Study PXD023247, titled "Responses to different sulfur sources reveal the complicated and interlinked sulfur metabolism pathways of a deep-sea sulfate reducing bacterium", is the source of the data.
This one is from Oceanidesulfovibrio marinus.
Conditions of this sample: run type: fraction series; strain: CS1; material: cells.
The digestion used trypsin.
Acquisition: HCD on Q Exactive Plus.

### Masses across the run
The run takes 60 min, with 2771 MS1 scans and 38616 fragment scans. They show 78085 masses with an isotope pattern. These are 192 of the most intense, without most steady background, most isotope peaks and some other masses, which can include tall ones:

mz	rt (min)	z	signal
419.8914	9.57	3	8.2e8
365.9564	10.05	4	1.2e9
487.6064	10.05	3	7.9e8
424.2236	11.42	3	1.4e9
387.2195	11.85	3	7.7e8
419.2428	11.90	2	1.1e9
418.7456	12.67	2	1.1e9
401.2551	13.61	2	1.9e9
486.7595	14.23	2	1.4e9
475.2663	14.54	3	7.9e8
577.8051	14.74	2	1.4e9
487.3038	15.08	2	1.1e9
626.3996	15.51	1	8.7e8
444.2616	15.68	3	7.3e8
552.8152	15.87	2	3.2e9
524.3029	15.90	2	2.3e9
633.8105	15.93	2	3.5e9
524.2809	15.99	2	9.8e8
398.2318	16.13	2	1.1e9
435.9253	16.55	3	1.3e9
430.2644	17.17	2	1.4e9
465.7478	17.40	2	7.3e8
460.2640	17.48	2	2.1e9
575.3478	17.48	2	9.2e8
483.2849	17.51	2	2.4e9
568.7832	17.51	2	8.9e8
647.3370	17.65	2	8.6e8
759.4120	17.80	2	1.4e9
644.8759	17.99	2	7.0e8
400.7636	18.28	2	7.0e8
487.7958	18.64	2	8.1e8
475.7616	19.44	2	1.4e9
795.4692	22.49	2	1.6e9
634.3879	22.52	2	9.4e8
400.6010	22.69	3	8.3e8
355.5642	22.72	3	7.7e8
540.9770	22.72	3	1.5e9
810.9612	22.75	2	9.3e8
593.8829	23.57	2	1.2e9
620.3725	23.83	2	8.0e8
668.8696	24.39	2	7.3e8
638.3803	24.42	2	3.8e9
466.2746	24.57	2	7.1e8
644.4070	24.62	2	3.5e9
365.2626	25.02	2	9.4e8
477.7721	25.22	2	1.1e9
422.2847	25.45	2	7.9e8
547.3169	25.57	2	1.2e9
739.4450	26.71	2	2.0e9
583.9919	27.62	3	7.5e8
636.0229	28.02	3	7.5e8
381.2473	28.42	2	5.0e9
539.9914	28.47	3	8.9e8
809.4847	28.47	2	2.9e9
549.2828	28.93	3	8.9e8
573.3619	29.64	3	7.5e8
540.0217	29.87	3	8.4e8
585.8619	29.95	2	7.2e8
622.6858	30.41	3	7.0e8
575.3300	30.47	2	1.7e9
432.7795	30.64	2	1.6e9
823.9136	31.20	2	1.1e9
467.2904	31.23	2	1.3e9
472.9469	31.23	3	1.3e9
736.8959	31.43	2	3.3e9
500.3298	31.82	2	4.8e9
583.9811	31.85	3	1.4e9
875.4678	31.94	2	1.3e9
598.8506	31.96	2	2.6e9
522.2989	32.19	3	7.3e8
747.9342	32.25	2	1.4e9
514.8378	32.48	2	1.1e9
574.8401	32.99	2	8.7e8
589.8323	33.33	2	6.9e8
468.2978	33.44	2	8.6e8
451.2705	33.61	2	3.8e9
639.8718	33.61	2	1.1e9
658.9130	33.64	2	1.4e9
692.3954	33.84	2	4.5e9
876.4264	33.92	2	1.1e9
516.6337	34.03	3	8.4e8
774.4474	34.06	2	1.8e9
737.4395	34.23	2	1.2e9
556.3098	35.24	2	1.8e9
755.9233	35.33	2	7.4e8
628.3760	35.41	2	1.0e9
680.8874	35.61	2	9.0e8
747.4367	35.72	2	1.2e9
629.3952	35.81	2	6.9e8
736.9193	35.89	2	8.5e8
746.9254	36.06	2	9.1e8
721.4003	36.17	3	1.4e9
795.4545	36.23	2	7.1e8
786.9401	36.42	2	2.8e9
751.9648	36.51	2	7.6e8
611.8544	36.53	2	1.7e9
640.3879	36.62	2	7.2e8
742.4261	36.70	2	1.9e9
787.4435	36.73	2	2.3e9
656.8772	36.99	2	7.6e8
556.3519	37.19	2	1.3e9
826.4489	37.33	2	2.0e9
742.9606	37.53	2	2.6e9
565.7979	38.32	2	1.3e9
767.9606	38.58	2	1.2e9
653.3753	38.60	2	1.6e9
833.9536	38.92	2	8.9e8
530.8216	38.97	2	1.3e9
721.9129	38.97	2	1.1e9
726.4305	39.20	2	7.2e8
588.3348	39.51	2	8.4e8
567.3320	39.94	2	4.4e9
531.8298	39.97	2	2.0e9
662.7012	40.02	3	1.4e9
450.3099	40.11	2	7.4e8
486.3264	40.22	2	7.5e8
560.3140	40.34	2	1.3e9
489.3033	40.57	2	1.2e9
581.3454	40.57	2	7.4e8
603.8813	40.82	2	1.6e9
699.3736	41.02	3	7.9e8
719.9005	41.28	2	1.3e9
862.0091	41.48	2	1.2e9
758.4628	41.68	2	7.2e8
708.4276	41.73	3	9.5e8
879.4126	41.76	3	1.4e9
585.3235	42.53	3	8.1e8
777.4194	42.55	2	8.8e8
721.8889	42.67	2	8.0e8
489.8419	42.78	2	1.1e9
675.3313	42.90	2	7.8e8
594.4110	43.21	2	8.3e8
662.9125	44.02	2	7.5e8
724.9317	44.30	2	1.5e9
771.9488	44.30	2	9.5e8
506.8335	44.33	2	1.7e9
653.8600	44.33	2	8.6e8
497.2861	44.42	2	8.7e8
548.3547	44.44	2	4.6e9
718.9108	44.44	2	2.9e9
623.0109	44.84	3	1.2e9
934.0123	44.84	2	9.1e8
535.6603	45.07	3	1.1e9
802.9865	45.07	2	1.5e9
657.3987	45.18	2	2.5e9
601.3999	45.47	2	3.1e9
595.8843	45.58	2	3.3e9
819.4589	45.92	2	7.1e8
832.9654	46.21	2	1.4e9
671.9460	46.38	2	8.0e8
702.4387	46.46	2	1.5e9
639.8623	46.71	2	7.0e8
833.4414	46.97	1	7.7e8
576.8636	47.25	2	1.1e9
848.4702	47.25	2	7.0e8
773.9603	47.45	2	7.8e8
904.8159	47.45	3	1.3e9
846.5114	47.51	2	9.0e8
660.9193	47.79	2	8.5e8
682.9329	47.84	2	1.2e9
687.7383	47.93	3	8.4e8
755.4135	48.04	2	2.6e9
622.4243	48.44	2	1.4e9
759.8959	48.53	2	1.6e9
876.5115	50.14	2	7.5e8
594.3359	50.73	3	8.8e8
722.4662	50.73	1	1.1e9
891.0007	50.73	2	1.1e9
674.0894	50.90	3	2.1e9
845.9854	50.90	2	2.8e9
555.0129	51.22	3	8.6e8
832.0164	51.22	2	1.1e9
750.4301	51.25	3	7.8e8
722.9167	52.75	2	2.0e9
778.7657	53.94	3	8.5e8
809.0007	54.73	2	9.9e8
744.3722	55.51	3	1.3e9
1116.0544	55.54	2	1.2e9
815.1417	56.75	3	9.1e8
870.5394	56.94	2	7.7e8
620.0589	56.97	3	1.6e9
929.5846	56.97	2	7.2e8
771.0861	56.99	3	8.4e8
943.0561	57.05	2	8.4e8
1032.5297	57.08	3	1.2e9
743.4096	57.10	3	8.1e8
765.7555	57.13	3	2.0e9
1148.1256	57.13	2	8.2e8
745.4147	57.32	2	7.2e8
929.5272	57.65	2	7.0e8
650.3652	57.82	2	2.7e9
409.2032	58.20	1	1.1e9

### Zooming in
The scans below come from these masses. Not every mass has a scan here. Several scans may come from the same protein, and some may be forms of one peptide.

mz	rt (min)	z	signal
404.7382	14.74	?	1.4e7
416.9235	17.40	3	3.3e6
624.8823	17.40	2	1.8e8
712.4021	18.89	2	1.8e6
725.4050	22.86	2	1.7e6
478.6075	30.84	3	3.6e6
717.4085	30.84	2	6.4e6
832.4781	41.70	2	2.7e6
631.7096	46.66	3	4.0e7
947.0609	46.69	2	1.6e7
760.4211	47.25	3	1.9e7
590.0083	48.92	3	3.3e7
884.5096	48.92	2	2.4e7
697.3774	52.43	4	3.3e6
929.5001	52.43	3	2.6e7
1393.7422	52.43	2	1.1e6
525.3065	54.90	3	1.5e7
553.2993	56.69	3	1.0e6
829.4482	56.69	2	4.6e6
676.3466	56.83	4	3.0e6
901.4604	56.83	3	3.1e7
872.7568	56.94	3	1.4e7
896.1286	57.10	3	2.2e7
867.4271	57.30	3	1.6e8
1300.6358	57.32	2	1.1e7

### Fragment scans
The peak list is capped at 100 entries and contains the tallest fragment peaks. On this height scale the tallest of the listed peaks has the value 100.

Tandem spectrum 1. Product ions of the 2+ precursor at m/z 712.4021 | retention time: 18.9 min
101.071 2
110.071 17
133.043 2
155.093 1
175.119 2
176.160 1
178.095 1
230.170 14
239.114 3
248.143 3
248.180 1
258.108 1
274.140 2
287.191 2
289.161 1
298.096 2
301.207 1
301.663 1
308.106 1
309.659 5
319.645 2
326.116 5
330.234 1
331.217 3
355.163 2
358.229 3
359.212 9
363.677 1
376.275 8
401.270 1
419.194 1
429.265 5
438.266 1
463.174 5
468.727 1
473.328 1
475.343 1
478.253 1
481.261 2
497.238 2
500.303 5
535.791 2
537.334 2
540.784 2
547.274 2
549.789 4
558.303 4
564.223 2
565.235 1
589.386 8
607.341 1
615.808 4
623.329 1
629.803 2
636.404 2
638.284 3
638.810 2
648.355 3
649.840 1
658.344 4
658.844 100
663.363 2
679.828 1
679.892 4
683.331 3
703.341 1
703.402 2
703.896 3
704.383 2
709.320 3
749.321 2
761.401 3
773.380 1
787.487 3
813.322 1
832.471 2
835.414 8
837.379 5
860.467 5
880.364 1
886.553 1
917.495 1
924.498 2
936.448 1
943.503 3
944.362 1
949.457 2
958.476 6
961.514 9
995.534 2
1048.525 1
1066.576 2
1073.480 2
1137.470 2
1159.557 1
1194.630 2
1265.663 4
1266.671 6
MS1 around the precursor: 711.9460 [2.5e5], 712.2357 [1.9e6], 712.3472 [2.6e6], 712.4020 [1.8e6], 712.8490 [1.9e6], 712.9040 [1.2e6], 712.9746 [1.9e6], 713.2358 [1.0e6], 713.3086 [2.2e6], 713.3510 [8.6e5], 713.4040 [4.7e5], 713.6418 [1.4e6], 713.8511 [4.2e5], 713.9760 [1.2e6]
Sequence: [+229.1629]-GAAAYGDNVK[+229.1629] [almost certain, 99%]
Labelled peaks: 230.170 [cleaved tag]; 287.191 [b1]; 330.234 [a2]; 358.229 [b2]; 376.275 [y1]; 401.270 [a3]; 429.265 [b3]; 475.343 [y2]; 500.303 [b4]; 589.386 [y3]; 663.363 [b5]; 835.414 [b7]; 924.498 [y6]; 949.457 [b8]; 995.534 [y7]; 1048.525 [b9]; 1066.576 [y8]

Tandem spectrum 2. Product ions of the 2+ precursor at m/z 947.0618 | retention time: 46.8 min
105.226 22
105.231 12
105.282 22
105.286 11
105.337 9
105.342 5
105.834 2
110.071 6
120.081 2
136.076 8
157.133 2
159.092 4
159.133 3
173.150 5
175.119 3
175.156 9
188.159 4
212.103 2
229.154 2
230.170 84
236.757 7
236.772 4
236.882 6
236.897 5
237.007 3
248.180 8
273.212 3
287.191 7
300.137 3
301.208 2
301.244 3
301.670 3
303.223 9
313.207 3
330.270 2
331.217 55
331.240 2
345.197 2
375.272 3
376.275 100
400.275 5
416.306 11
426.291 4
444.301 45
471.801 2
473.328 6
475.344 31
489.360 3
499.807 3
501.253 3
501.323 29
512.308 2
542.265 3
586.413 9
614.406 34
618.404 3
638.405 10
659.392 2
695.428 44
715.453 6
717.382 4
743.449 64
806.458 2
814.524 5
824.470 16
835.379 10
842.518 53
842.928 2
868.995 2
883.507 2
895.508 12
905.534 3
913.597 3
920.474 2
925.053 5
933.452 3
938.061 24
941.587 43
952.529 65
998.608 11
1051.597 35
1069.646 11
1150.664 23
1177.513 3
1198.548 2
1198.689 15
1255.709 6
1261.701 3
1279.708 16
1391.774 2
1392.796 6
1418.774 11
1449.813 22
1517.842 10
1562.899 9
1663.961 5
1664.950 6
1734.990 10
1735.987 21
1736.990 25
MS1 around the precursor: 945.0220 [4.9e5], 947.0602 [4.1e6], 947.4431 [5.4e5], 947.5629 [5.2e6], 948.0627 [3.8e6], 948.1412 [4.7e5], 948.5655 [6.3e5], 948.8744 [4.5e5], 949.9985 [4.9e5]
Sequence: [+229.1629]-TIGLEVVGAEGYVK[+229.1629] [almost certain, 99%]
Labelled peaks: 136.076 [Imm-Y]; 230.170 [cleaved tag]; 303.223 [a1]; 331.217 [b1]; 376.275 [y1]; 416.306 [a2]; 426.291 [b2-H2O]; 444.301 [b2]; 473.328 [a3]; 475.344 [y2]; 501.323 [b3]; 586.413 [a4]; 614.406 [b4]; 638.405 [y3]; 695.428 [y4]; 715.453 [a5]; 743.449 [b5]; 806.458 [y5-H2O]; 814.524 [a6]; 824.470 [y5]; 842.518 [b6]; 895.508 [y6]; 913.597 [a7]; 938.061 [p-H2O++]; 941.587 [b7]; 952.529 [y7]; 998.608 [b8]; 1051.597 [y8]; 1069.646 [b9]; 1150.664 [y9]; 1198.689 [b10]; 1255.709 [b11]; 1261.701 [y10-H2O]; 1279.708 [y10]; 1392.796 [y11]; 1418.774 [b12]; 1449.813 [y12]; 1517.842 [b13]; 1562.899 [y13]

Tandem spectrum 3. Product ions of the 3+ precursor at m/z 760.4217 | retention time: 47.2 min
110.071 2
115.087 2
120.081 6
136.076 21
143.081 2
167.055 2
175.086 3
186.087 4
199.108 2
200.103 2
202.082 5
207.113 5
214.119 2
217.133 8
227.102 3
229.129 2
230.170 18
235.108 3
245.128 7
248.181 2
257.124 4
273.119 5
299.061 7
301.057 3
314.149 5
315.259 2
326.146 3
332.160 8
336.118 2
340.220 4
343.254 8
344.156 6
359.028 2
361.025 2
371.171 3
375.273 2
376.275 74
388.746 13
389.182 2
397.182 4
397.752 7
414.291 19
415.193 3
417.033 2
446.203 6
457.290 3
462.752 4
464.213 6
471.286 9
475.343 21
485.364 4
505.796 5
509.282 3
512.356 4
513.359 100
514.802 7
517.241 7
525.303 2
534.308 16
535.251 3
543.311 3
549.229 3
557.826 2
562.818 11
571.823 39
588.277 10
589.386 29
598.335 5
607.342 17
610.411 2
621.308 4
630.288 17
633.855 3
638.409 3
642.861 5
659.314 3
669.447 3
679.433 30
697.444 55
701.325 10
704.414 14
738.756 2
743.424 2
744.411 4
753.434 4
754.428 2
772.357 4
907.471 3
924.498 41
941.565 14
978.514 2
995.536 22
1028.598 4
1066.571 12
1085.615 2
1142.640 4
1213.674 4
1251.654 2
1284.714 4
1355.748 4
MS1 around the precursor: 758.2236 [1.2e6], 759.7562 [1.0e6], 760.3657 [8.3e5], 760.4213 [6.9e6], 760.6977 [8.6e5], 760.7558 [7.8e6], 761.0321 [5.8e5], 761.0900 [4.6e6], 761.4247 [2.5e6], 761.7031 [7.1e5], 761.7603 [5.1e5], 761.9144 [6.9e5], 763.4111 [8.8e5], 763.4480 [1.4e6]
Against scan 1, the neutral mass is about 855.45 Da heavier. Shared peaks include that scan's y1, y2, y3, y6, y7 and y8. Moved by the same mass: that scan's b1 to 1142.640 (b10 here), b2 to 1213.674 (b11 here), b3 to 1284.714 (b12 here), b4 to 1355.748 (b13 here).
Sequence: [+229.1629]-IAVPSPFSGGAAAYGDNVK[+229.1629] [almost certain, 99%]
Labelled peaks: 115.087 [AA-CO internal]; 120.081 [Imm-F]; 136.076 [Imm-Y]; 143.081 [AA internal]; 186.087 [GGA internal]; 200.103 [GAA internal]; 202.082 [SGG internal]; 207.113 [FS-CO internal]; 214.119 [NV internal]; 217.133 [PF-CO internal]; 230.170 [cleaved tag]; 235.108 [FS internal]; 245.128 [PF internal]; 257.124 [GGAA internal]; 273.119 [SGGA internal]; 314.149 [SPF-H2O internal]; 315.259 [a1]; 332.160 [SPF internal]; 336.118 [YGD internal]; 343.254 [b1]; 376.275 [y1]; 389.182 [PFSG internal]; 414.291 [b2]; 446.203 [PFSGG internal]; 462.752 [y6++]; 475.343 [y2]; 485.364 [a3]; 513.359 [b3]; 517.241 [PFSGGA internal]; 589.386 [y3]; 610.411 [b4]; 669.447 [a5]; 679.433 [b5-H2O]; 697.444 [b5]; 704.414 [y4]; 743.424 [y5-H2O]; 744.411 [y5-NH3]; 907.471 [y6-NH3]; 924.498 [y6]; 941.565 [b7]; 978.514 [y7-NH3]; 995.536 [y7]; 1028.598 [b8]; 1066.571 [y8]; 1085.615 [b9]; 1142.640 [b10]; 1213.674 [b11]; 1251.654 [y11]; 1284.714 [b12]; 1355.748 [b13]

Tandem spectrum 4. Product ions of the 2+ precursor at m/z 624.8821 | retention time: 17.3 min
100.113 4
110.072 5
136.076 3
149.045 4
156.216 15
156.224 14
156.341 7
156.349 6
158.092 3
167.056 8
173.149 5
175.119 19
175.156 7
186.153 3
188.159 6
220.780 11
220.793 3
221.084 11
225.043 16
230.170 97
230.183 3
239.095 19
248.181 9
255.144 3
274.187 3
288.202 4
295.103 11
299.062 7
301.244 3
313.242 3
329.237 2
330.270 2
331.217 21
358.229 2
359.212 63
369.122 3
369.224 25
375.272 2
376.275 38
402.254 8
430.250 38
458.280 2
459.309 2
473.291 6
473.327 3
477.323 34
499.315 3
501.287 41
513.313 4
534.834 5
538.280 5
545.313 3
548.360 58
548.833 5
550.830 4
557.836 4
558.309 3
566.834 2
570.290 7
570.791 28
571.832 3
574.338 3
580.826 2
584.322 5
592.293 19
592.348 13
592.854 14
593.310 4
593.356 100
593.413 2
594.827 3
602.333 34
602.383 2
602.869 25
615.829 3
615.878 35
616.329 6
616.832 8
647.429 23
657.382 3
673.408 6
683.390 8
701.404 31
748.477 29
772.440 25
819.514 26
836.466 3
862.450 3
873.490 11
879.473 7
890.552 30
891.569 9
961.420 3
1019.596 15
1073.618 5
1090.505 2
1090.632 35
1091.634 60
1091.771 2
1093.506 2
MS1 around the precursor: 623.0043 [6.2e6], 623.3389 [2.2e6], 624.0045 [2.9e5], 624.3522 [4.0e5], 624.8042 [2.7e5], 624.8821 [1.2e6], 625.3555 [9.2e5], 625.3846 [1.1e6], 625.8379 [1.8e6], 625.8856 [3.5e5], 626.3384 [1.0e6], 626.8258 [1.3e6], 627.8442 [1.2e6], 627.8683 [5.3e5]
Sequence: [+229.1629]-EAATVATK[+229.1629] [almost certain, 99%]
Labelled peaks: 230.170 [cleaved tag]; 331.217 [a1]; 359.212 [b1]; 376.275 [y1]; 402.254 [a2]; 430.250 [b2]; 459.309 [y2-H2O]; 473.291 [a3]; 477.323 [y2]; 501.287 [b3]; 548.360 [y3]; 574.338 [a4]; 584.322 [b4-H2O]; 602.333 [b4]; 615.878 [p-H2O++]; 647.429 [y4]; 673.408 [a5]; 683.390 [b5-H2O]; 701.404 [b5]; 748.477 [y5]; 772.440 [b6]; 819.514 [y6]; 873.490 [b7]; 890.552 [y7]

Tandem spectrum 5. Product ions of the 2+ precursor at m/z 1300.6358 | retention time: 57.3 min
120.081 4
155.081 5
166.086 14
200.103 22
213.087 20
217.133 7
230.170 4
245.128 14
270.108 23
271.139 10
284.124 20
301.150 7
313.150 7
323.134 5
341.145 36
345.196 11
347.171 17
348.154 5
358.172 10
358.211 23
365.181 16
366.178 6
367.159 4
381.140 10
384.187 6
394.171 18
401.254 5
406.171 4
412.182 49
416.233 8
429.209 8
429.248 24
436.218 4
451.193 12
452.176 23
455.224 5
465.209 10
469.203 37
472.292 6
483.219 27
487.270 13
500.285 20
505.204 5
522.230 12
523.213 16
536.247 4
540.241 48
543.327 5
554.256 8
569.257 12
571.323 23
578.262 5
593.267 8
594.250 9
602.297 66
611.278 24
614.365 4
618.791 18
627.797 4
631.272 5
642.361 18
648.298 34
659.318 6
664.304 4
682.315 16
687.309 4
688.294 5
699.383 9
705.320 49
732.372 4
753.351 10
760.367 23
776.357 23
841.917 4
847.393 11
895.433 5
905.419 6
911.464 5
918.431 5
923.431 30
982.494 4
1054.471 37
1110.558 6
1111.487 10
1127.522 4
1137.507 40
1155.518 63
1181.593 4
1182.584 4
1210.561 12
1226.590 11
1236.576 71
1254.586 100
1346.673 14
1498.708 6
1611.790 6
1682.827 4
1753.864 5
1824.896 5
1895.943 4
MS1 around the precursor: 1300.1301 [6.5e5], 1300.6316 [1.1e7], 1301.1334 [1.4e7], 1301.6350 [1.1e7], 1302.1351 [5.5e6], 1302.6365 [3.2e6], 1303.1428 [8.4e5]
Sequence: [+229.1629]-DAADGTYMTVPFLAAAAGPDAQAF [almost certain, 99%]
Labelled peaks: 120.081 [Imm-F]; 155.081 [GP internal]; 166.086 [y1]; 200.103 [AQ internal]; 213.087 [PD internal]; 217.133 [PF-CO internal]; 230.170 [cleaved tag]; 245.128 [PF internal]; 270.108 [GPD internal]; 271.139 [AQA internal]; 284.124 [PDA internal]; 341.145 [AGPD internal]; 345.196 [b1]; 347.171 [y3-H2O]; 348.154 [y3-NH3]; 358.211 [PFL internal]; 365.181 [y3]; 412.182 [PDAQ internal]; 416.233 [b2]; 429.248 [PFLA internal]; 436.218 [y4]; 483.219 [PDAQA internal]; 487.270 [b3]; 500.285 [PFLAA internal]; 571.323 [PFLAAA internal]; 602.297 [b4]; 631.272 [y6-NH3]; 648.298 [y6]; 659.318 [b5]; 687.309 [y7-H2O]; 688.294 [y7-NH3]; 705.320 [y7]; 732.372 [a6]; 760.367 [b6]; 776.357 [y8]; 847.393 [y9]; 895.433 [a7]; 905.419 [b7-H2O]; 918.431 [y10]; 923.431 [b7]; 1054.471 [b8]; 1127.522 [a9]; 1137.507 [b9-H2O]; 1155.518 [b9]; 1226.590 [a10]; 1236.576 [b10-H2O]; 1254.586 [b10]; 1346.673 [y14]; 1498.708 [b12]; 1611.790 [b13]; 1682.827 [b14]; 1753.864 [b15]; 1824.896 [b16]; 1895.943 [b17]

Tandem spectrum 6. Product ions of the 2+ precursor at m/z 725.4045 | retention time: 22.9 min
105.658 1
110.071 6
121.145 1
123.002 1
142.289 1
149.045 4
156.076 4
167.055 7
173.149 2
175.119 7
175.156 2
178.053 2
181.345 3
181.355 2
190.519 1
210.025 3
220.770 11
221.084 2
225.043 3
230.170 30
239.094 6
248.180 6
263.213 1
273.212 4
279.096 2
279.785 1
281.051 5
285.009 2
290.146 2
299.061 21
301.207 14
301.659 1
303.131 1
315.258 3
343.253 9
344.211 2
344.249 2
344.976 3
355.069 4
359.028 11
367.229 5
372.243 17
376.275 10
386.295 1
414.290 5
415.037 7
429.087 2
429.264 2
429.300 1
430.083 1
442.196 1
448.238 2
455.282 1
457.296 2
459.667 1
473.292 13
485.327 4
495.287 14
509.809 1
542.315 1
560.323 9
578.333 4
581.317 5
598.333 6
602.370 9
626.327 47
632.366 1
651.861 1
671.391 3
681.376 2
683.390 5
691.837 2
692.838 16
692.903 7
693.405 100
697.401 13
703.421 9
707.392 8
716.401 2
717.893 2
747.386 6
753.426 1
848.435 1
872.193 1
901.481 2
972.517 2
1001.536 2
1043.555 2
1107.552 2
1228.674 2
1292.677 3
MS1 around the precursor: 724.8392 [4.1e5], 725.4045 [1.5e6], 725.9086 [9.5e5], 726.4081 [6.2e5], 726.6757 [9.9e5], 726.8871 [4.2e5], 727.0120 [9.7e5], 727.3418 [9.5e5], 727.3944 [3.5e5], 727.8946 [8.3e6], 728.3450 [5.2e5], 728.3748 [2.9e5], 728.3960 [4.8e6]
Sequence: [+229.1629]-LAAM[+15.9949]DTPEK[+229.1629] [more likely than not, 80%]
Labelled peaks: 230.170 [cleaved tag]; 315.258 [a1]; 343.253 [b1]; 376.275 [y1]; 386.295 [a2]; 414.290 [b2]; 485.327 [b3]; 602.370 [y3]; 632.366 [b4]; 683.390 [b5-CH4SO]; 693.405 [p-CH4SO++]; 703.421 [y4]; 716.401 [p-H2O++]; 747.386 [b5]; 848.435 [b6]; 901.481 [y6-CH4SO]; 972.517 [y7-CH4SO]; 1043.555 [y8-CH4SO]; 1107.552 [y8]

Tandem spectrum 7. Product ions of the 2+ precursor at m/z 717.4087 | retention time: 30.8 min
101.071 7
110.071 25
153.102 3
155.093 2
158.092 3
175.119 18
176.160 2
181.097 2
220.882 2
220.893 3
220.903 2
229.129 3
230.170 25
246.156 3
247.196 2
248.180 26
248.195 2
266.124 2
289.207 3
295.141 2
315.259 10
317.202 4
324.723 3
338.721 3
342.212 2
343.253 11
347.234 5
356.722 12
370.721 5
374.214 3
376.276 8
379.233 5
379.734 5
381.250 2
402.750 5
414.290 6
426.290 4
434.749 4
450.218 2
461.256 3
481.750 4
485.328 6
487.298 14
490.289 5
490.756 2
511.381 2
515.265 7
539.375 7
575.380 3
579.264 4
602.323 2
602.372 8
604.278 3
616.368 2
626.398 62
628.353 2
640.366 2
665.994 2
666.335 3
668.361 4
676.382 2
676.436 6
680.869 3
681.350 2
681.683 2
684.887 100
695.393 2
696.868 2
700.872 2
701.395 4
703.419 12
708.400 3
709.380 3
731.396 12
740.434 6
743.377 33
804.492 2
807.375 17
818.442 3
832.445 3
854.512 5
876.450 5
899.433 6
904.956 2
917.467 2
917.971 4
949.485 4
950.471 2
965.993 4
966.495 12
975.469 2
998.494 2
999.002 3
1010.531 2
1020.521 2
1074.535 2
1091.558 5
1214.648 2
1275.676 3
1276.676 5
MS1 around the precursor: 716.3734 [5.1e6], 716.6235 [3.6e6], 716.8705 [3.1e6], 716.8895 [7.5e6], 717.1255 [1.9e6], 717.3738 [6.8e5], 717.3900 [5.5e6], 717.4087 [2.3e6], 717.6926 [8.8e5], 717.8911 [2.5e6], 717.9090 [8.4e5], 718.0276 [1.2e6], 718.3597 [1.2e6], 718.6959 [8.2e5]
Sequence: [+229.1629]-LAAMDTPEK[+229.1629] [almost certain, 99%]
Labelled peaks: 230.170 [cleaved tag]; 315.259 [a1]; 343.253 [b1]; 376.276 [y1]; 414.290 [b2]; 485.328 [b3]; 602.372 [y3]; 616.368 [b4]; 703.419 [y4]; 708.400 [p-H2O++]; 731.396 [b5]; 818.442 [y5]; 832.445 [b6]; 949.485 [y6]; 1020.521 [y7]; 1074.535 [y8-NH3]; 1091.558 [y8]

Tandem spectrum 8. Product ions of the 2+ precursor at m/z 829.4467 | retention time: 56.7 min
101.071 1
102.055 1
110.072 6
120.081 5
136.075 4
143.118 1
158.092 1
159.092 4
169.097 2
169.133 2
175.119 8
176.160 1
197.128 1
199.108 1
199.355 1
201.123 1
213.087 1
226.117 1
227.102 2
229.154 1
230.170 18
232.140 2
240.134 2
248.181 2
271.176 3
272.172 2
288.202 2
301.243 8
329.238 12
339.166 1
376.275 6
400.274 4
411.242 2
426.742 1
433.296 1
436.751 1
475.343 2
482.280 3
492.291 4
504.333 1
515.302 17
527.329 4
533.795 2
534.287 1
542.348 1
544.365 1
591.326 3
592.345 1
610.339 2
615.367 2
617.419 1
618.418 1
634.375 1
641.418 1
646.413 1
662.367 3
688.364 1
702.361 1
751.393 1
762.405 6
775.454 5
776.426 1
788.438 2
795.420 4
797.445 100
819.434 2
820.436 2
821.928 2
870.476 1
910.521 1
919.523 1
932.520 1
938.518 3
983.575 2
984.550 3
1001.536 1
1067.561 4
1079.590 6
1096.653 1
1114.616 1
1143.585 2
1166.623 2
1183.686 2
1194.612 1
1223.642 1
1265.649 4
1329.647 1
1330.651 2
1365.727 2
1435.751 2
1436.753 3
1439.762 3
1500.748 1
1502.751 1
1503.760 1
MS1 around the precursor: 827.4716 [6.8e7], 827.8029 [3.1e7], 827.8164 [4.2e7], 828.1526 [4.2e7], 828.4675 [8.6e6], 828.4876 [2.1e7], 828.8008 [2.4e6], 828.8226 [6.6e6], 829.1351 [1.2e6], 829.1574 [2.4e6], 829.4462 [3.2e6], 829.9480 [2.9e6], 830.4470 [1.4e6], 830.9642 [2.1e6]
Sequence: [+229.1629]-VADFLYEVGM[+15.9949]LR [almost certain, 99%]
Labelled peaks: 102.055 [Imm-E]; 120.081 [Imm-F]; 136.075 [Imm-Y]; 158.092 [y1-NH3]; 175.119 [y1]; 230.170 [cleaved tag]; 271.176 [y2-NH3]; 288.202 [y2]; 301.243 [a1]; 329.238 [b1]; 400.274 [b2]; 515.302 [b3]; 527.329 [y5-CH4SO]; 591.326 [y5]; 634.375 [a4]; 662.367 [b4]; 702.361 [y6-H2O]; 775.454 [b5]; 797.445 [p-CH4SO++]; 819.434 [y7-CH4SO]; 820.436 [p-H2O++]; 910.521 [a6]; 932.520 [y8-CH4SO]; 938.518 [b6]; 1067.561 [b7]; 1079.590 [y9-CH4SO]; 1143.585 [y9]; 1166.623 [b8]; 1194.612 [y10-CH4SO]; 1223.642 [b9]; 1265.649 [y11-CH4SO]; 1329.647 [y11]; 1330.651 [y11 isotope]

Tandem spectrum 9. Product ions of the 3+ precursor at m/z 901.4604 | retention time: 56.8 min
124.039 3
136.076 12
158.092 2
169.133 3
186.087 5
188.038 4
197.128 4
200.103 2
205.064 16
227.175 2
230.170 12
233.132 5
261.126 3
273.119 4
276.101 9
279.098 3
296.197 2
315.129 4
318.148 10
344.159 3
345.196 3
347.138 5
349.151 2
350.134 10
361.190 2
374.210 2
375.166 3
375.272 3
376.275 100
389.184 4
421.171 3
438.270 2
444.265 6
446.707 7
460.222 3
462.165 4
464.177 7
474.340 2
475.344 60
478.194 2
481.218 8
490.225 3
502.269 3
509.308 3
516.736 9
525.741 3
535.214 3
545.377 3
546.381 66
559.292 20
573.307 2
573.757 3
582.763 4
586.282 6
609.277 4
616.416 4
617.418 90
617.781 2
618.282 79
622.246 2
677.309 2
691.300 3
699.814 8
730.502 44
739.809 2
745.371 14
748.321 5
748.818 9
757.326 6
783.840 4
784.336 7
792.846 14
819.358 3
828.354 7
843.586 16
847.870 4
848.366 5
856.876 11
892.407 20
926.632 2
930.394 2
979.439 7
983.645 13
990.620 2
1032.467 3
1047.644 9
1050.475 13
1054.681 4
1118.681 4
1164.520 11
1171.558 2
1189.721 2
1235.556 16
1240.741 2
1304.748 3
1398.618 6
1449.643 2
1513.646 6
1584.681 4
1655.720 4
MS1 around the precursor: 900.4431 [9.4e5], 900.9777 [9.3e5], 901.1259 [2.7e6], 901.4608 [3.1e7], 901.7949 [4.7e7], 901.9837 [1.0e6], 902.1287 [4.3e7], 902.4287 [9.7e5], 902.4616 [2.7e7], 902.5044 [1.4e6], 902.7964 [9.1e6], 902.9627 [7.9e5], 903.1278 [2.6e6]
Sequence: [+229.1629]-DVDWM[+15.9949]SANAYDAAGM[+15.9949]LLAAVK[+229.1629] [almost certain, 99%]
Labelled peaks: 136.076 [Imm-Y]; 158.092 [AN-CO internal]; 186.087 [AN internal]; 200.103 [AAG internal]; 205.064 [GM[+15.9949] internal]; 227.175 [LL internal]; 230.170 [cleaved tag]; 233.132 [M[+15.9949]L-CO internal]; 261.126 [M[+15.9949]L internal]; 273.119 [SAN internal]; 276.101 [AGM[+15.9949] internal]; 279.098 [YD internal]; 315.129 [DAAG internal]; 318.148 [GM[+15.9949]L internal]; 344.159 [SANA internal]; 345.196 [b1]; 347.138 [AAGM[+15.9949] internal]; 349.151 [NAY internal]; 350.134 [AYD internal]; 374.210 [M[+15.9949]LL internal]; 376.275 [y1]; 389.184 [AGM[+15.9949]L internal]; 421.171 [AYDA internal]; 444.265 [b2]; 464.177 [NAYD internal]; 475.344 [y2]; 546.381 [y3]; 559.292 [b3]; 617.418 [y4]; 730.502 [y5]; 745.371 [b4]; 843.586 [y6]; 892.407 [b5]; 979.439 [b6]; 983.645 [y8-CH4SO]; 990.620 [y7]; 1032.467 [b7-H2O]; 1047.644 [y8]; 1050.475 [b7]; 1054.681 [y9-CH4SO]; 1118.681 [y9]; 1164.520 [b8]; 1171.558 [b9-CH4SO]; 1189.721 [y10]; 1235.556 [b9]; 1240.741 [y11-CH4SO]; 1304.748 [y11]; 1398.618 [b10]; 1449.643 [b11-CH4SO]; 1513.646 [b11]; 1584.681 [b12]; 1655.720 [b13]

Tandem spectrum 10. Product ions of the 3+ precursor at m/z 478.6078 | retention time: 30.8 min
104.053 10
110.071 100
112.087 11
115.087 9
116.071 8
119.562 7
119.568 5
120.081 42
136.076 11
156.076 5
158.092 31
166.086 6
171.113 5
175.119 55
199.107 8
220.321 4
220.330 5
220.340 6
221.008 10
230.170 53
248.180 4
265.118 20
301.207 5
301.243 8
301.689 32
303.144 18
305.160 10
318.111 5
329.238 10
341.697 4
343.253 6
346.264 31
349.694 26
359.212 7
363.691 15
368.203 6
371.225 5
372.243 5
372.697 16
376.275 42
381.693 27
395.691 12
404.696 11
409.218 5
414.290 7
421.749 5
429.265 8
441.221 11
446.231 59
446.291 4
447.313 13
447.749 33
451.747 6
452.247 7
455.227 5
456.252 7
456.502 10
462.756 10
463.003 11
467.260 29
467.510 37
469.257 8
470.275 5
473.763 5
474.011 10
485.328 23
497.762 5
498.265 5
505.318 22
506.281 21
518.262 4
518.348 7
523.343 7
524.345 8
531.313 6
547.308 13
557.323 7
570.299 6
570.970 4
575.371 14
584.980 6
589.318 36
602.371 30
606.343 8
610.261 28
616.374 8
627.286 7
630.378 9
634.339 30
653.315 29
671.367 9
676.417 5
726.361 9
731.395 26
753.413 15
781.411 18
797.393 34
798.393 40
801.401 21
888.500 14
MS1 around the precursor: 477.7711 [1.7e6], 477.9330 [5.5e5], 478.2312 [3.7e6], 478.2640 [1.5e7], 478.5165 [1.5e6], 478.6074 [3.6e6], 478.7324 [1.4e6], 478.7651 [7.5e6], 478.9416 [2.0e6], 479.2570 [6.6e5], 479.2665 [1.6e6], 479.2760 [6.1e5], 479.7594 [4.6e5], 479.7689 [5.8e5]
Same neutral mass as scan 7, at another charge and at about the same time. The peaks in common include that scan's b1, b2, b3, b4, b5, y1 and y3.
Sequence: [+229.1629]-LAAMDTPEK[+229.1629] [highly likely, 90%]
Labelled peaks: 104.053 [Imm-M]; 230.170 [cleaved tag]; 301.689 [y3++]; 343.253 [b1]; 376.275 [y1]; 414.290 [b2]; 485.328 [b3]; 505.318 [y2]; 602.371 [y3]; 616.374 [b4]; 731.395 [b5]

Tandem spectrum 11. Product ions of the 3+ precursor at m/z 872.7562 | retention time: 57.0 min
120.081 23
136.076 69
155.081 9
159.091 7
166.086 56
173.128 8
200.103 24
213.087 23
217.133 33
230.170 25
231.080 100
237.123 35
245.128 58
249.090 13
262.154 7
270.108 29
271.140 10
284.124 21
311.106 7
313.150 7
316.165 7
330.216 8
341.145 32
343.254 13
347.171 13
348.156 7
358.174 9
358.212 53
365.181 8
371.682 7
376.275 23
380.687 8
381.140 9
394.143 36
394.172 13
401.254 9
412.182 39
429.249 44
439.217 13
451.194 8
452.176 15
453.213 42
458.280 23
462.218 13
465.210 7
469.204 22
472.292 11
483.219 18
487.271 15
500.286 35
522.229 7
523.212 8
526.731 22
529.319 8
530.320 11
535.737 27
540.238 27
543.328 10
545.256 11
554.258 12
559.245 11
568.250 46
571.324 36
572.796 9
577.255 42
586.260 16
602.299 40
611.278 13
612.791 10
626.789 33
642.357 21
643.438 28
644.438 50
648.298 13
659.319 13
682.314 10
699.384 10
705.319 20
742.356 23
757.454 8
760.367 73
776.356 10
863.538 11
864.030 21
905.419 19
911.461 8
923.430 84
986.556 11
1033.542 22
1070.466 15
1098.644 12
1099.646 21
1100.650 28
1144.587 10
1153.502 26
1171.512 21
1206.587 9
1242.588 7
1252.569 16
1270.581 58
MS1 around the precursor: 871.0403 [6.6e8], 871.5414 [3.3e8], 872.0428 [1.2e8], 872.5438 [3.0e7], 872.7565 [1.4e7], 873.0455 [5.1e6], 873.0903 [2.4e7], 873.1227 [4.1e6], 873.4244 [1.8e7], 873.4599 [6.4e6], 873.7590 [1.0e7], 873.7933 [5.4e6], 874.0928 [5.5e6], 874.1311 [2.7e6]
Against scan 5, this peptide measures about 15.99 Da heavier. The peaks in common include scan 5's b5, b6, b7, y1, y3, y6, y7 and y8. Moved by the same mass: that scan's b8 to 1070.466, b9 to 1171.512, b10 to 1270.581.
Sequence: [+229.1629]-DAADGTYM[+15.9949]TVPFLAAAAGPDAQAF [almost certain, 99%]
Labelled peaks: 120.081 [Imm-F]; 136.076 [Imm-Y]; 166.086 [y1]; 200.103 [AAG internal]; 230.170 [cleaved tag]; 237.123 [y2]; 270.108 [GPD internal]; 271.140 [AQA internal]; 284.124 [PDA internal]; 341.145 [AGPD internal]; 347.171 [y3-H2O]; 348.156 [y3-NH3]; 358.212 [PFL internal]; 365.181 [y3]; 412.182 [PDAQ internal]; 429.249 [PFLA internal]; 483.219 [PDAQA internal]; 487.271 [b3]; 500.286 [PFLAA internal]; 571.324 [PFLAAA internal]; 602.299 [b4]; 648.298 [y6]; 659.319 [b5]; 705.319 [y7]; 742.356 [b6-H2O]; 760.367 [b6]; 776.356 [y8]; 905.419 [b7-H2O]; 923.430 [b7]; 1070.466 [b8]; 1153.502 [b9-H2O]; 1171.512 [b9]; 1206.587 [b10-CH4SO]; 1242.588 [a10]; 1252.569 [b10-H2O]; 1270.581 [b10]

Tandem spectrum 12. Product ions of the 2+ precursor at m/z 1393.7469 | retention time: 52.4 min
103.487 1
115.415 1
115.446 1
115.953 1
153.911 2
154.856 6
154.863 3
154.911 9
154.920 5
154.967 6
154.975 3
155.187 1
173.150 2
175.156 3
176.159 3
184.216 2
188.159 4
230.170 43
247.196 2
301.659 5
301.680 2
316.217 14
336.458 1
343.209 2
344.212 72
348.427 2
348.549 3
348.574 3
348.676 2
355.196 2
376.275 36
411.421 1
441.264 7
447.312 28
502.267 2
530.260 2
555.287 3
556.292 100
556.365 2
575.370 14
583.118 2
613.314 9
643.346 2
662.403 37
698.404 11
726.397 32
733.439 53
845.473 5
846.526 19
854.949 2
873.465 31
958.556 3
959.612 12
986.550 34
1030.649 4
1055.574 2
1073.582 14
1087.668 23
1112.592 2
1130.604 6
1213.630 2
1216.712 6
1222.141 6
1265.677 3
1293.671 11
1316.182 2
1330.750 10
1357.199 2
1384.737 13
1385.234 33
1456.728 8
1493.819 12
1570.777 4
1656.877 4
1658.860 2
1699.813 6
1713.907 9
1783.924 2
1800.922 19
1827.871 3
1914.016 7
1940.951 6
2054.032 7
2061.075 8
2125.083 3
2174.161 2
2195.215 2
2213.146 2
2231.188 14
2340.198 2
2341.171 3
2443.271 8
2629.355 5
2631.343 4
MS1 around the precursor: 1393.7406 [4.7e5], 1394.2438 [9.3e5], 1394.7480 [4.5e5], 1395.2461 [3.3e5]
Sequence: [+229.1629]-NPDGLFISGYYNEGALIASQAK[+229.1629] [almost certain, 99%]
Labelled peaks: 230.170 [cleaved tag]; 316.217 [a1]; 344.212 [b1]; 376.275 [y1]; 441.264 [b2]; 447.312 [y2]; 530.260 [PDGLF internal]; 556.292 [b3]; 575.370 [y3]; 613.314 [b4]; 643.346 [PDGLFI internal]; 662.403 [y4]; 698.404 [a5]; 726.397 [b5]; 733.439 [y5]; 845.473 [a6]; 846.526 [y6]; 873.465 [b6]; 958.556 [a7]; 959.612 [y7]; 986.550 [b7]; 1030.649 [y8]; 1055.574 [b8-H2O]; 1073.582 [b8]; 1087.668 [y9]; 1112.592 [b9-H2O]; 1130.604 [b9]; 1213.630 [y21-NH3++]; 1216.712 [y10]; 1222.141 [y21++]; 1265.677 [a10]; 1293.671 [b10]; 1330.750 [y11]; 1384.737 [p-H2O++]; 1385.234 [p-NH3++]; 1456.728 [b11]; 1493.819 [y12]; 1570.777 [b12]; 1656.877 [y13]; 1699.813 [b13]; 1713.907 [y14]; 1800.922 [y15]; 1827.871 [b15]; 1914.016 [y16]; 1940.951 [b16]; 2054.032 [b17]; 2061.075 [y17]; 2125.083 [b18]; 2174.161 [y18]; 2231.188 [y19]; 2443.271 [y21]

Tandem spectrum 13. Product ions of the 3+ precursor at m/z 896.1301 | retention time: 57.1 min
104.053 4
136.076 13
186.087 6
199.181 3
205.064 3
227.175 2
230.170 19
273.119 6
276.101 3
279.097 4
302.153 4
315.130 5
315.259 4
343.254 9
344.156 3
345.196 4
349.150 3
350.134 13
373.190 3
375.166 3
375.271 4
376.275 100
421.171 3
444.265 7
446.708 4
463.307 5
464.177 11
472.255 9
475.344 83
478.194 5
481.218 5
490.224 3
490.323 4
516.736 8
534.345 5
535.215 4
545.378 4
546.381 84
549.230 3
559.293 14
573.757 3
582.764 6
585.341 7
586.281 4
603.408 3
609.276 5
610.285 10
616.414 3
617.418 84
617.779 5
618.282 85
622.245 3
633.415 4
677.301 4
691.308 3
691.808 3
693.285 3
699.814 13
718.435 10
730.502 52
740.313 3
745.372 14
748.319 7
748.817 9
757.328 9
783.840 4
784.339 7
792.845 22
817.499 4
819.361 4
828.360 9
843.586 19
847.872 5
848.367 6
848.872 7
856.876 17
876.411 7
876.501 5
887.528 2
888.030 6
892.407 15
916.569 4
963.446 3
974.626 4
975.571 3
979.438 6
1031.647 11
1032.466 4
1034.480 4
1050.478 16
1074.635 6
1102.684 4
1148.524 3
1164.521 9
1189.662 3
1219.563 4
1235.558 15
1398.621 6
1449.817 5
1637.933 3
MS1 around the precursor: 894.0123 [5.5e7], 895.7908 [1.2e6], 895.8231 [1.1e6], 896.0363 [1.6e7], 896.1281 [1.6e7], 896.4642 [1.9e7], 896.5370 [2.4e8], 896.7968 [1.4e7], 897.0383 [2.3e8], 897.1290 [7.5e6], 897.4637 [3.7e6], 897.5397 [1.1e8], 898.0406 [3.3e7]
Against scan 9, this peptide measures about 15.99 Da lighter. Shared peaks include that scan's b9, b10, y1, y2, y3, y4, y5 and y6. Shifted by that mass: that scan's y7 to 974.626, y8 to 1031.647, y9 to 1102.684.
Sequence: [+229.1629]-DVDWM[+15.9949]SANAYDAAGMLLAAVK[+229.1629] [almost certain, 99%]
Labelled peaks: 104.053 [Imm-M]; 136.076 [Imm-Y]; 186.087 [AN internal]; 199.181 [LL-CO internal]; 227.175 [LL internal]; 230.170 [cleaved tag]; 273.119 [SAN internal]; 279.097 [YD internal]; 302.153 [GML internal]; 315.130 [DAAG internal]; 344.156 [SANA internal]; 345.196 [b1]; 349.150 [NAY internal]; 350.134 [AYD internal]; 373.190 [AGML internal]; 376.275 [y1]; 421.171 [AYDA internal]; 444.265 [b2]; 464.177 [NAYD internal]; 475.344 [y2]; 546.381 [y3]; 559.293 [b3]; 617.418 [y4]; 730.502 [y5]; 745.372 [b4]; 843.586 [y6]; 892.407 [b5]; 974.626 [y7]; 979.438 [b6]; 1031.647 [y8]; 1032.466 [b7-H2O]; 1050.478 [b7]; 1102.684 [y9]; 1164.521 [b8]; 1235.558 [b9]; 1398.621 [b10]
Likely co-fragmented peptide: [+229.1629]-IFLDVVNEVASK[+229.1629], charge 2, m/z 896.54; its peaks: 463.307 [y2]; 490.323 [b2]; 534.345 [y3]; 603.408 [b3]; 633.415 [y4]; 718.435 [b4]; 817.499 [b5]; 876.501 [y6]; 916.569 [b6]; 975.571 [y7]; 1074.635 [y8]; 1189.662 [y9]; 1449.817 [y11]

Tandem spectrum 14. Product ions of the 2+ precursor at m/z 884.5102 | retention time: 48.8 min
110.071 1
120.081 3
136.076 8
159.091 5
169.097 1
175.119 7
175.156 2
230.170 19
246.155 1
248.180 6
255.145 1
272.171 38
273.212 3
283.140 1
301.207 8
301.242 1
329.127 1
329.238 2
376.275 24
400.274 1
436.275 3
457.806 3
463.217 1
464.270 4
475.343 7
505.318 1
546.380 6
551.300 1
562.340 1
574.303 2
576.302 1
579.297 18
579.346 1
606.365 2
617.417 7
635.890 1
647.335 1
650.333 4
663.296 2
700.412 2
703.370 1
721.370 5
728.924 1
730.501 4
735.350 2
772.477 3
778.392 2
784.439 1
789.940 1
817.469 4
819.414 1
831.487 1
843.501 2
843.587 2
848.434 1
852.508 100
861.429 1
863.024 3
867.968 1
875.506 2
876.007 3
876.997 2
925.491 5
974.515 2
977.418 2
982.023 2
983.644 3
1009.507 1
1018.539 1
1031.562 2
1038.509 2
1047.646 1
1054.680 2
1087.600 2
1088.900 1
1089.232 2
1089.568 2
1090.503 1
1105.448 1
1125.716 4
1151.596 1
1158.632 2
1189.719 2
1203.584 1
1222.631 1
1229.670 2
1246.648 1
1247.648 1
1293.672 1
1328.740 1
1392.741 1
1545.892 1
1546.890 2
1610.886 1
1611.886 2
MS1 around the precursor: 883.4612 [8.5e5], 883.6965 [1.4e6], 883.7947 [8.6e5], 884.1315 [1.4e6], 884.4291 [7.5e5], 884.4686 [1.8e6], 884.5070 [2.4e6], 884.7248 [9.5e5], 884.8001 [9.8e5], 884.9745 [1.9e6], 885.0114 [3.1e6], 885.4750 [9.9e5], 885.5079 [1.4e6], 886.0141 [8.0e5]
Compared with scan 13, the neutral mass is about 918.36 Da lighter. The peaks in common include scan 13's y1, y2, y3, y4, y5 and y6.
Sequence: [+229.1629]-AYDAAGM[+15.9949]LLAAVK[+229.1629] [almost certain, 99%]
Labelled peaks: 136.076 [Imm-Y]; 230.170 [cleaved tag]; 273.212 [a1]; 301.207 [b1]; 376.275 [y1]; 436.275 [a2]; 464.270 [b2]; 475.343 [y2]; 546.380 [y3]; 551.300 [a3]; 579.297 [b3]; 617.417 [y4]; 650.333 [b4]; 721.370 [b5]; 730.501 [y5]; 778.392 [b6]; 843.587 [y6]; 852.508 [p-CH4SO++]; 861.429 [b7-CH4SO]; 875.506 [p-H2O++]; 876.007 [p-H2O++ isotope]; 974.515 [b8-CH4SO]; 983.644 [y8-CH4SO]; 1038.509 [b8]; 1047.646 [y8]; 1054.680 [y9-CH4SO]; 1087.600 [b9-CH4SO]; 1125.716 [y10-CH4SO]; 1151.596 [b9]; 1158.632 [b10-CH4SO]; 1189.719 [y10]; 1222.631 [b10]; 1229.670 [b11-CH4SO]; 1293.672 [b11]; 1328.740 [b12-CH4SO]; 1392.741 [b12]

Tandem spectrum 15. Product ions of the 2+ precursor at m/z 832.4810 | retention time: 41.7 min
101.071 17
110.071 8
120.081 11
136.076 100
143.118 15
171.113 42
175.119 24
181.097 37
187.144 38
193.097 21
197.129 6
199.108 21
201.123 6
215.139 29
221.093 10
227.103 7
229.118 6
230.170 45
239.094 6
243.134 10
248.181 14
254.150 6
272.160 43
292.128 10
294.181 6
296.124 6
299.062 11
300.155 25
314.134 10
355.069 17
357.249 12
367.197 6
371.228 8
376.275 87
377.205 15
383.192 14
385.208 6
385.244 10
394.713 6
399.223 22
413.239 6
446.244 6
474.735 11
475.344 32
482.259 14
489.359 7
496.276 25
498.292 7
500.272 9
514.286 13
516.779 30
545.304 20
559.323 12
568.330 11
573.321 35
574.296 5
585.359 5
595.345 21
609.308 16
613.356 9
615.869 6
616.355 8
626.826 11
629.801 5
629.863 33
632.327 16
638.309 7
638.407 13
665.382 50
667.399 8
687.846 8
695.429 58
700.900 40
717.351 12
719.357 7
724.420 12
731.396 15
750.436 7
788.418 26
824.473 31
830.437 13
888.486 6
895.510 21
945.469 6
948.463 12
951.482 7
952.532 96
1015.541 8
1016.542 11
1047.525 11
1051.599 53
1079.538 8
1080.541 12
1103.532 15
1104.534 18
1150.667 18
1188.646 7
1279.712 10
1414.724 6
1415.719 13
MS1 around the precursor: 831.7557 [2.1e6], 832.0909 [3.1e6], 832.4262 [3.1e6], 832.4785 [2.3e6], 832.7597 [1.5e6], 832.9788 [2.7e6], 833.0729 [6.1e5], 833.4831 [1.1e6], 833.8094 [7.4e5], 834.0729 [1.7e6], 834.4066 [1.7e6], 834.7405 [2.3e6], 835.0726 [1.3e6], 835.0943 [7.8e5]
Against scan 2, the neutral mass is about 229.16 Da lighter. Recurring here: that scan's y3, y4, y5, y6, y7, y8, y9 and y10. Moved by the same mass: scan 2's b2 to 215.139, b3 to 272.160, b4 to 385.244, b5 to 514.286, b6 to 613.356.
Sequence: TIGLEVVGAEGYVK[+229.1629] [almost certain, 99%]
Labelled peaks: 136.076 [Imm-Y]; 187.144 [a2]; 197.129 [b2-H2O]; 215.139 [b2]; 230.170 [cleaved tag]; 254.150 [b3-H2O]; 272.160 [b3]; 300.155 [GLE internal]; 357.249 [a4]; 376.275 [y1]; 385.208 [EVVG internal]; 385.244 [b4]; 399.223 [GLEV internal]; 413.239 [IGLE internal]; 475.344 [y2]; 496.276 [b5-H2O]; 514.286 [b5]; 585.359 [a6]; 595.345 [b6-H2O]; 613.356 [b6]; 638.407 [y3]; 695.429 [y4]; 824.473 [y5]; 895.510 [y6]; 952.532 [y7]; 1051.599 [y8]; 1150.667 [y9]; 1279.712 [y10]

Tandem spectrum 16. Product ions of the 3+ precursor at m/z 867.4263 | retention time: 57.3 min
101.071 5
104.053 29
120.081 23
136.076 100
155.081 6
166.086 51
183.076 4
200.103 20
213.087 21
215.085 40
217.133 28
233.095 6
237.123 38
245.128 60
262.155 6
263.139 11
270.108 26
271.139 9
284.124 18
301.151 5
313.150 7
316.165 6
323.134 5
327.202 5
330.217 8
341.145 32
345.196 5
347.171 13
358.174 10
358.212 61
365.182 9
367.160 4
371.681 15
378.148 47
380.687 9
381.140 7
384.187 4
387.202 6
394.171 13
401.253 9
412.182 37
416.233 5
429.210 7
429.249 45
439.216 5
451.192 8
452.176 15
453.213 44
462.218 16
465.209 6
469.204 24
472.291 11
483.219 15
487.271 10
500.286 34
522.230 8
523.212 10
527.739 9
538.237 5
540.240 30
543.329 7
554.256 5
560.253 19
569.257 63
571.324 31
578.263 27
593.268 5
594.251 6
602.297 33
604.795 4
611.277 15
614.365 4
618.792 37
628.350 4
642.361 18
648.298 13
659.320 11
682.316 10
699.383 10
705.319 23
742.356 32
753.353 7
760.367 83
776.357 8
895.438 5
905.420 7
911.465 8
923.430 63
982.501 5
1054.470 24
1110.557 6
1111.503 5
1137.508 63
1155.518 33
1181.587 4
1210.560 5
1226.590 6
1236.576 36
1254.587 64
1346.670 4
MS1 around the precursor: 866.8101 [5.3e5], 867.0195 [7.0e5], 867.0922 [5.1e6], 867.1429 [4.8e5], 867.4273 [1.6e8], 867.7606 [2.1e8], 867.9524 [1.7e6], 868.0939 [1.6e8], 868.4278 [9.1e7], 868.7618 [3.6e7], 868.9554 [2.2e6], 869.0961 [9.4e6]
Same neutral mass as scan 5, at another charge and at about the same time. Recurring here: scan 5's b9, b10, y1, y3, y6, y7, y8 and y14.
Sequence: [+229.1629]-DAADGTYMTVPFLAAAAGPDAQAF [almost certain, 99%]
Labelled peaks: 101.071 [Imm-Q]; 104.053 [Imm-M]; 120.081 [Imm-F]; 136.076 [Imm-Y]; 166.086 [y1]; 200.103 [AAG internal]; 237.123 [y2]; 270.108 [GPD internal]; 271.139 [AQA internal]; 284.124 [PDA internal]; 327.202 [LAAA internal]; 341.145 [AGPD internal]; 345.196 [b1]; 347.171 [y3-H2O]; 358.212 [PFL internal]; 365.182 [y3]; 412.182 [PDAQ internal]; 416.233 [b2]; 429.249 [PFLA internal]; 483.219 [PDAQA internal]; 487.271 [b3]; 500.286 [PFLAA internal]; 571.324 [PFLAAA internal]; 602.297 [b4]; 648.298 [y6]; 659.320 [b5]; 705.319 [y7]; 742.356 [b6-H2O]; 760.367 [b6]; 776.357 [y8]; 895.438 [a7]; 905.420 [b7-H2O]; 923.430 [b7]; 1054.470 [b8]; 1137.508 [b9-H2O]; 1155.518 [b9]; 1226.590 [a10]; 1236.576 [b10-H2O]; 1254.587 [b10]; 1346.670 [y14]

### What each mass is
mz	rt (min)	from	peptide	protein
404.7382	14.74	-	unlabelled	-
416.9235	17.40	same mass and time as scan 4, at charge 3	[+229.1629]-EAATVATK[+229.1629]	Branched-chain amino acid ABC transporter substrate-binding protein (A0ABX6NFS6)
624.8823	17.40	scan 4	[+229.1629]-EAATVATK[+229.1629]	Branched-chain amino acid ABC transporter substrate-binding protein (A0ABX6NFS6)
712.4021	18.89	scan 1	[+229.1629]-GAAAYGDNVK[+229.1629]	Branched-chain amino acid ABC transporter substrate-binding protein (A0ABX6NFS6)
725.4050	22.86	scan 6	[+229.1629]-LAAM[+15.9949]DTPEK[+229.1629] (uncertain)	Branched-chain amino acid ABC transporter substrate-binding protein (A0ABX6NFS6), if the peptide is right
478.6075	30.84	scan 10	[+229.1629]-LAAMDTPEK[+229.1629]	Branched-chain amino acid ABC transporter substrate-binding protein (A0ABX6NFS6)
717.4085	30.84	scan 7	[+229.1629]-LAAMDTPEK[+229.1629]	Branched-chain amino acid ABC transporter substrate-binding protein (A0ABX6NFS6)
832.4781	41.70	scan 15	TIGLEVVGAEGYVK[+229.1629]	Branched-chain amino acid ABC transporter substrate-binding protein (A0ABX6NFS6)
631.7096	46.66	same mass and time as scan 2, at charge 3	[+229.1629]-TIGLEVVGAEGYVK[+229.1629]	Branched-chain amino acid ABC transporter substrate-binding protein (A0ABX6NFS6)
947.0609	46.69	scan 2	[+229.1629]-TIGLEVVGAEGYVK[+229.1629]	Branched-chain amino acid ABC transporter substrate-binding protein (A0ABX6NFS6)
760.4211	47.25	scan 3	[+229.1629]-IAVPSPFSGGAAAYGDNVK[+229.1629]	Branched-chain amino acid ABC transporter substrate-binding protein (A0ABX6NFS6)
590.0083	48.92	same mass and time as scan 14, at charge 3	[+229.1629]-AYDAAGM[+15.9949]LLAAVK[+229.1629]	Branched-chain amino acid ABC transporter substrate-binding protein (A0ABX6NFS6)
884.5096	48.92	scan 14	[+229.1629]-AYDAAGM[+15.9949]LLAAVK[+229.1629]	Branched-chain amino acid ABC transporter substrate-binding protein (A0ABX6NFS6)
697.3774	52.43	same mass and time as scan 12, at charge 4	[+229.1629]-NPDGLFISGYYNEGALIASQAK[+229.1629]	Branched-chain amino acid ABC transporter substrate-binding protein (A0ABX6NFS6)
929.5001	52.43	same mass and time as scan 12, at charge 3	[+229.1629]-NPDGLFISGYYNEGALIASQAK[+229.1629]	Branched-chain amino acid ABC transporter substrate-binding protein (A0ABX6NFS6)
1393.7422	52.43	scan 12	[+229.1629]-NPDGLFISGYYNEGALIASQAK[+229.1629]	Branched-chain amino acid ABC transporter substrate-binding protein (A0ABX6NFS6)
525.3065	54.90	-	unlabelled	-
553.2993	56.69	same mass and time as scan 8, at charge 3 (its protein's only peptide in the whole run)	[+229.1629]-VADFLYEVGM[+15.9949]LR	5'-deoxynucleotidase (A0A6P1ZMX5) (rests on one peptide)
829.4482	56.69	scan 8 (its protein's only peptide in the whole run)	[+229.1629]-VADFLYEVGM[+15.9949]LR	5'-deoxynucleotidase (A0A6P1ZMX5) (rests on one peptide)
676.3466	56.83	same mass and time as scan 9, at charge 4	[+229.1629]-DVDWM[+15.9949]SANAYDAAGM[+15.9949]LLAAVK[+229.1629]	Branched-chain amino acid ABC transporter substrate-binding protein (A0ABX6NFS6)
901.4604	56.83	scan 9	[+229.1629]-DVDWM[+15.9949]SANAYDAAGM[+15.9949]LLAAVK[+229.1629]	Branched-chain amino acid ABC transporter substrate-binding protein (A0ABX6NFS6)
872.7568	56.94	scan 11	[+229.1629]-DAADGTYM[+15.9949]TVPFLAAAAGPDAQAF	Branched-chain amino acid ABC transporter substrate-binding protein (A0ABX6NFS6)
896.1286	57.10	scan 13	[+229.1629]-DVDWM[+15.9949]SANAYDAAGMLLAAVK[+229.1629]	Branched-chain amino acid ABC transporter substrate-binding protein (A0ABX6NFS6)
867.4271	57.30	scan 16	[+229.1629]-DAADGTYMTVPFLAAAAGPDAQAF	Branched-chain amino acid ABC transporter substrate-binding protein (A0ABX6NFS6)
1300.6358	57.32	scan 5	[+229.1629]-DAADGTYMTVPFLAAAAGPDAQAF	Branched-chain amino acid ABC transporter substrate-binding protein (A0ABX6NFS6)

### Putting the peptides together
- Scans 1, 2, 3, 4, 5, 7, 9, 10, 11, 12, 13, 14, 15 and 16: 9 peptides of Branched-chain amino acid ABC transporter substrate-binding protein (E8L03_05720, A0ABX6NFS6). These scans cover residues 29-47, 81-88, 194-207, 223-244, 269-292, 303-323 and 336-344 of its 383 residues. Scan 6 may belong here too.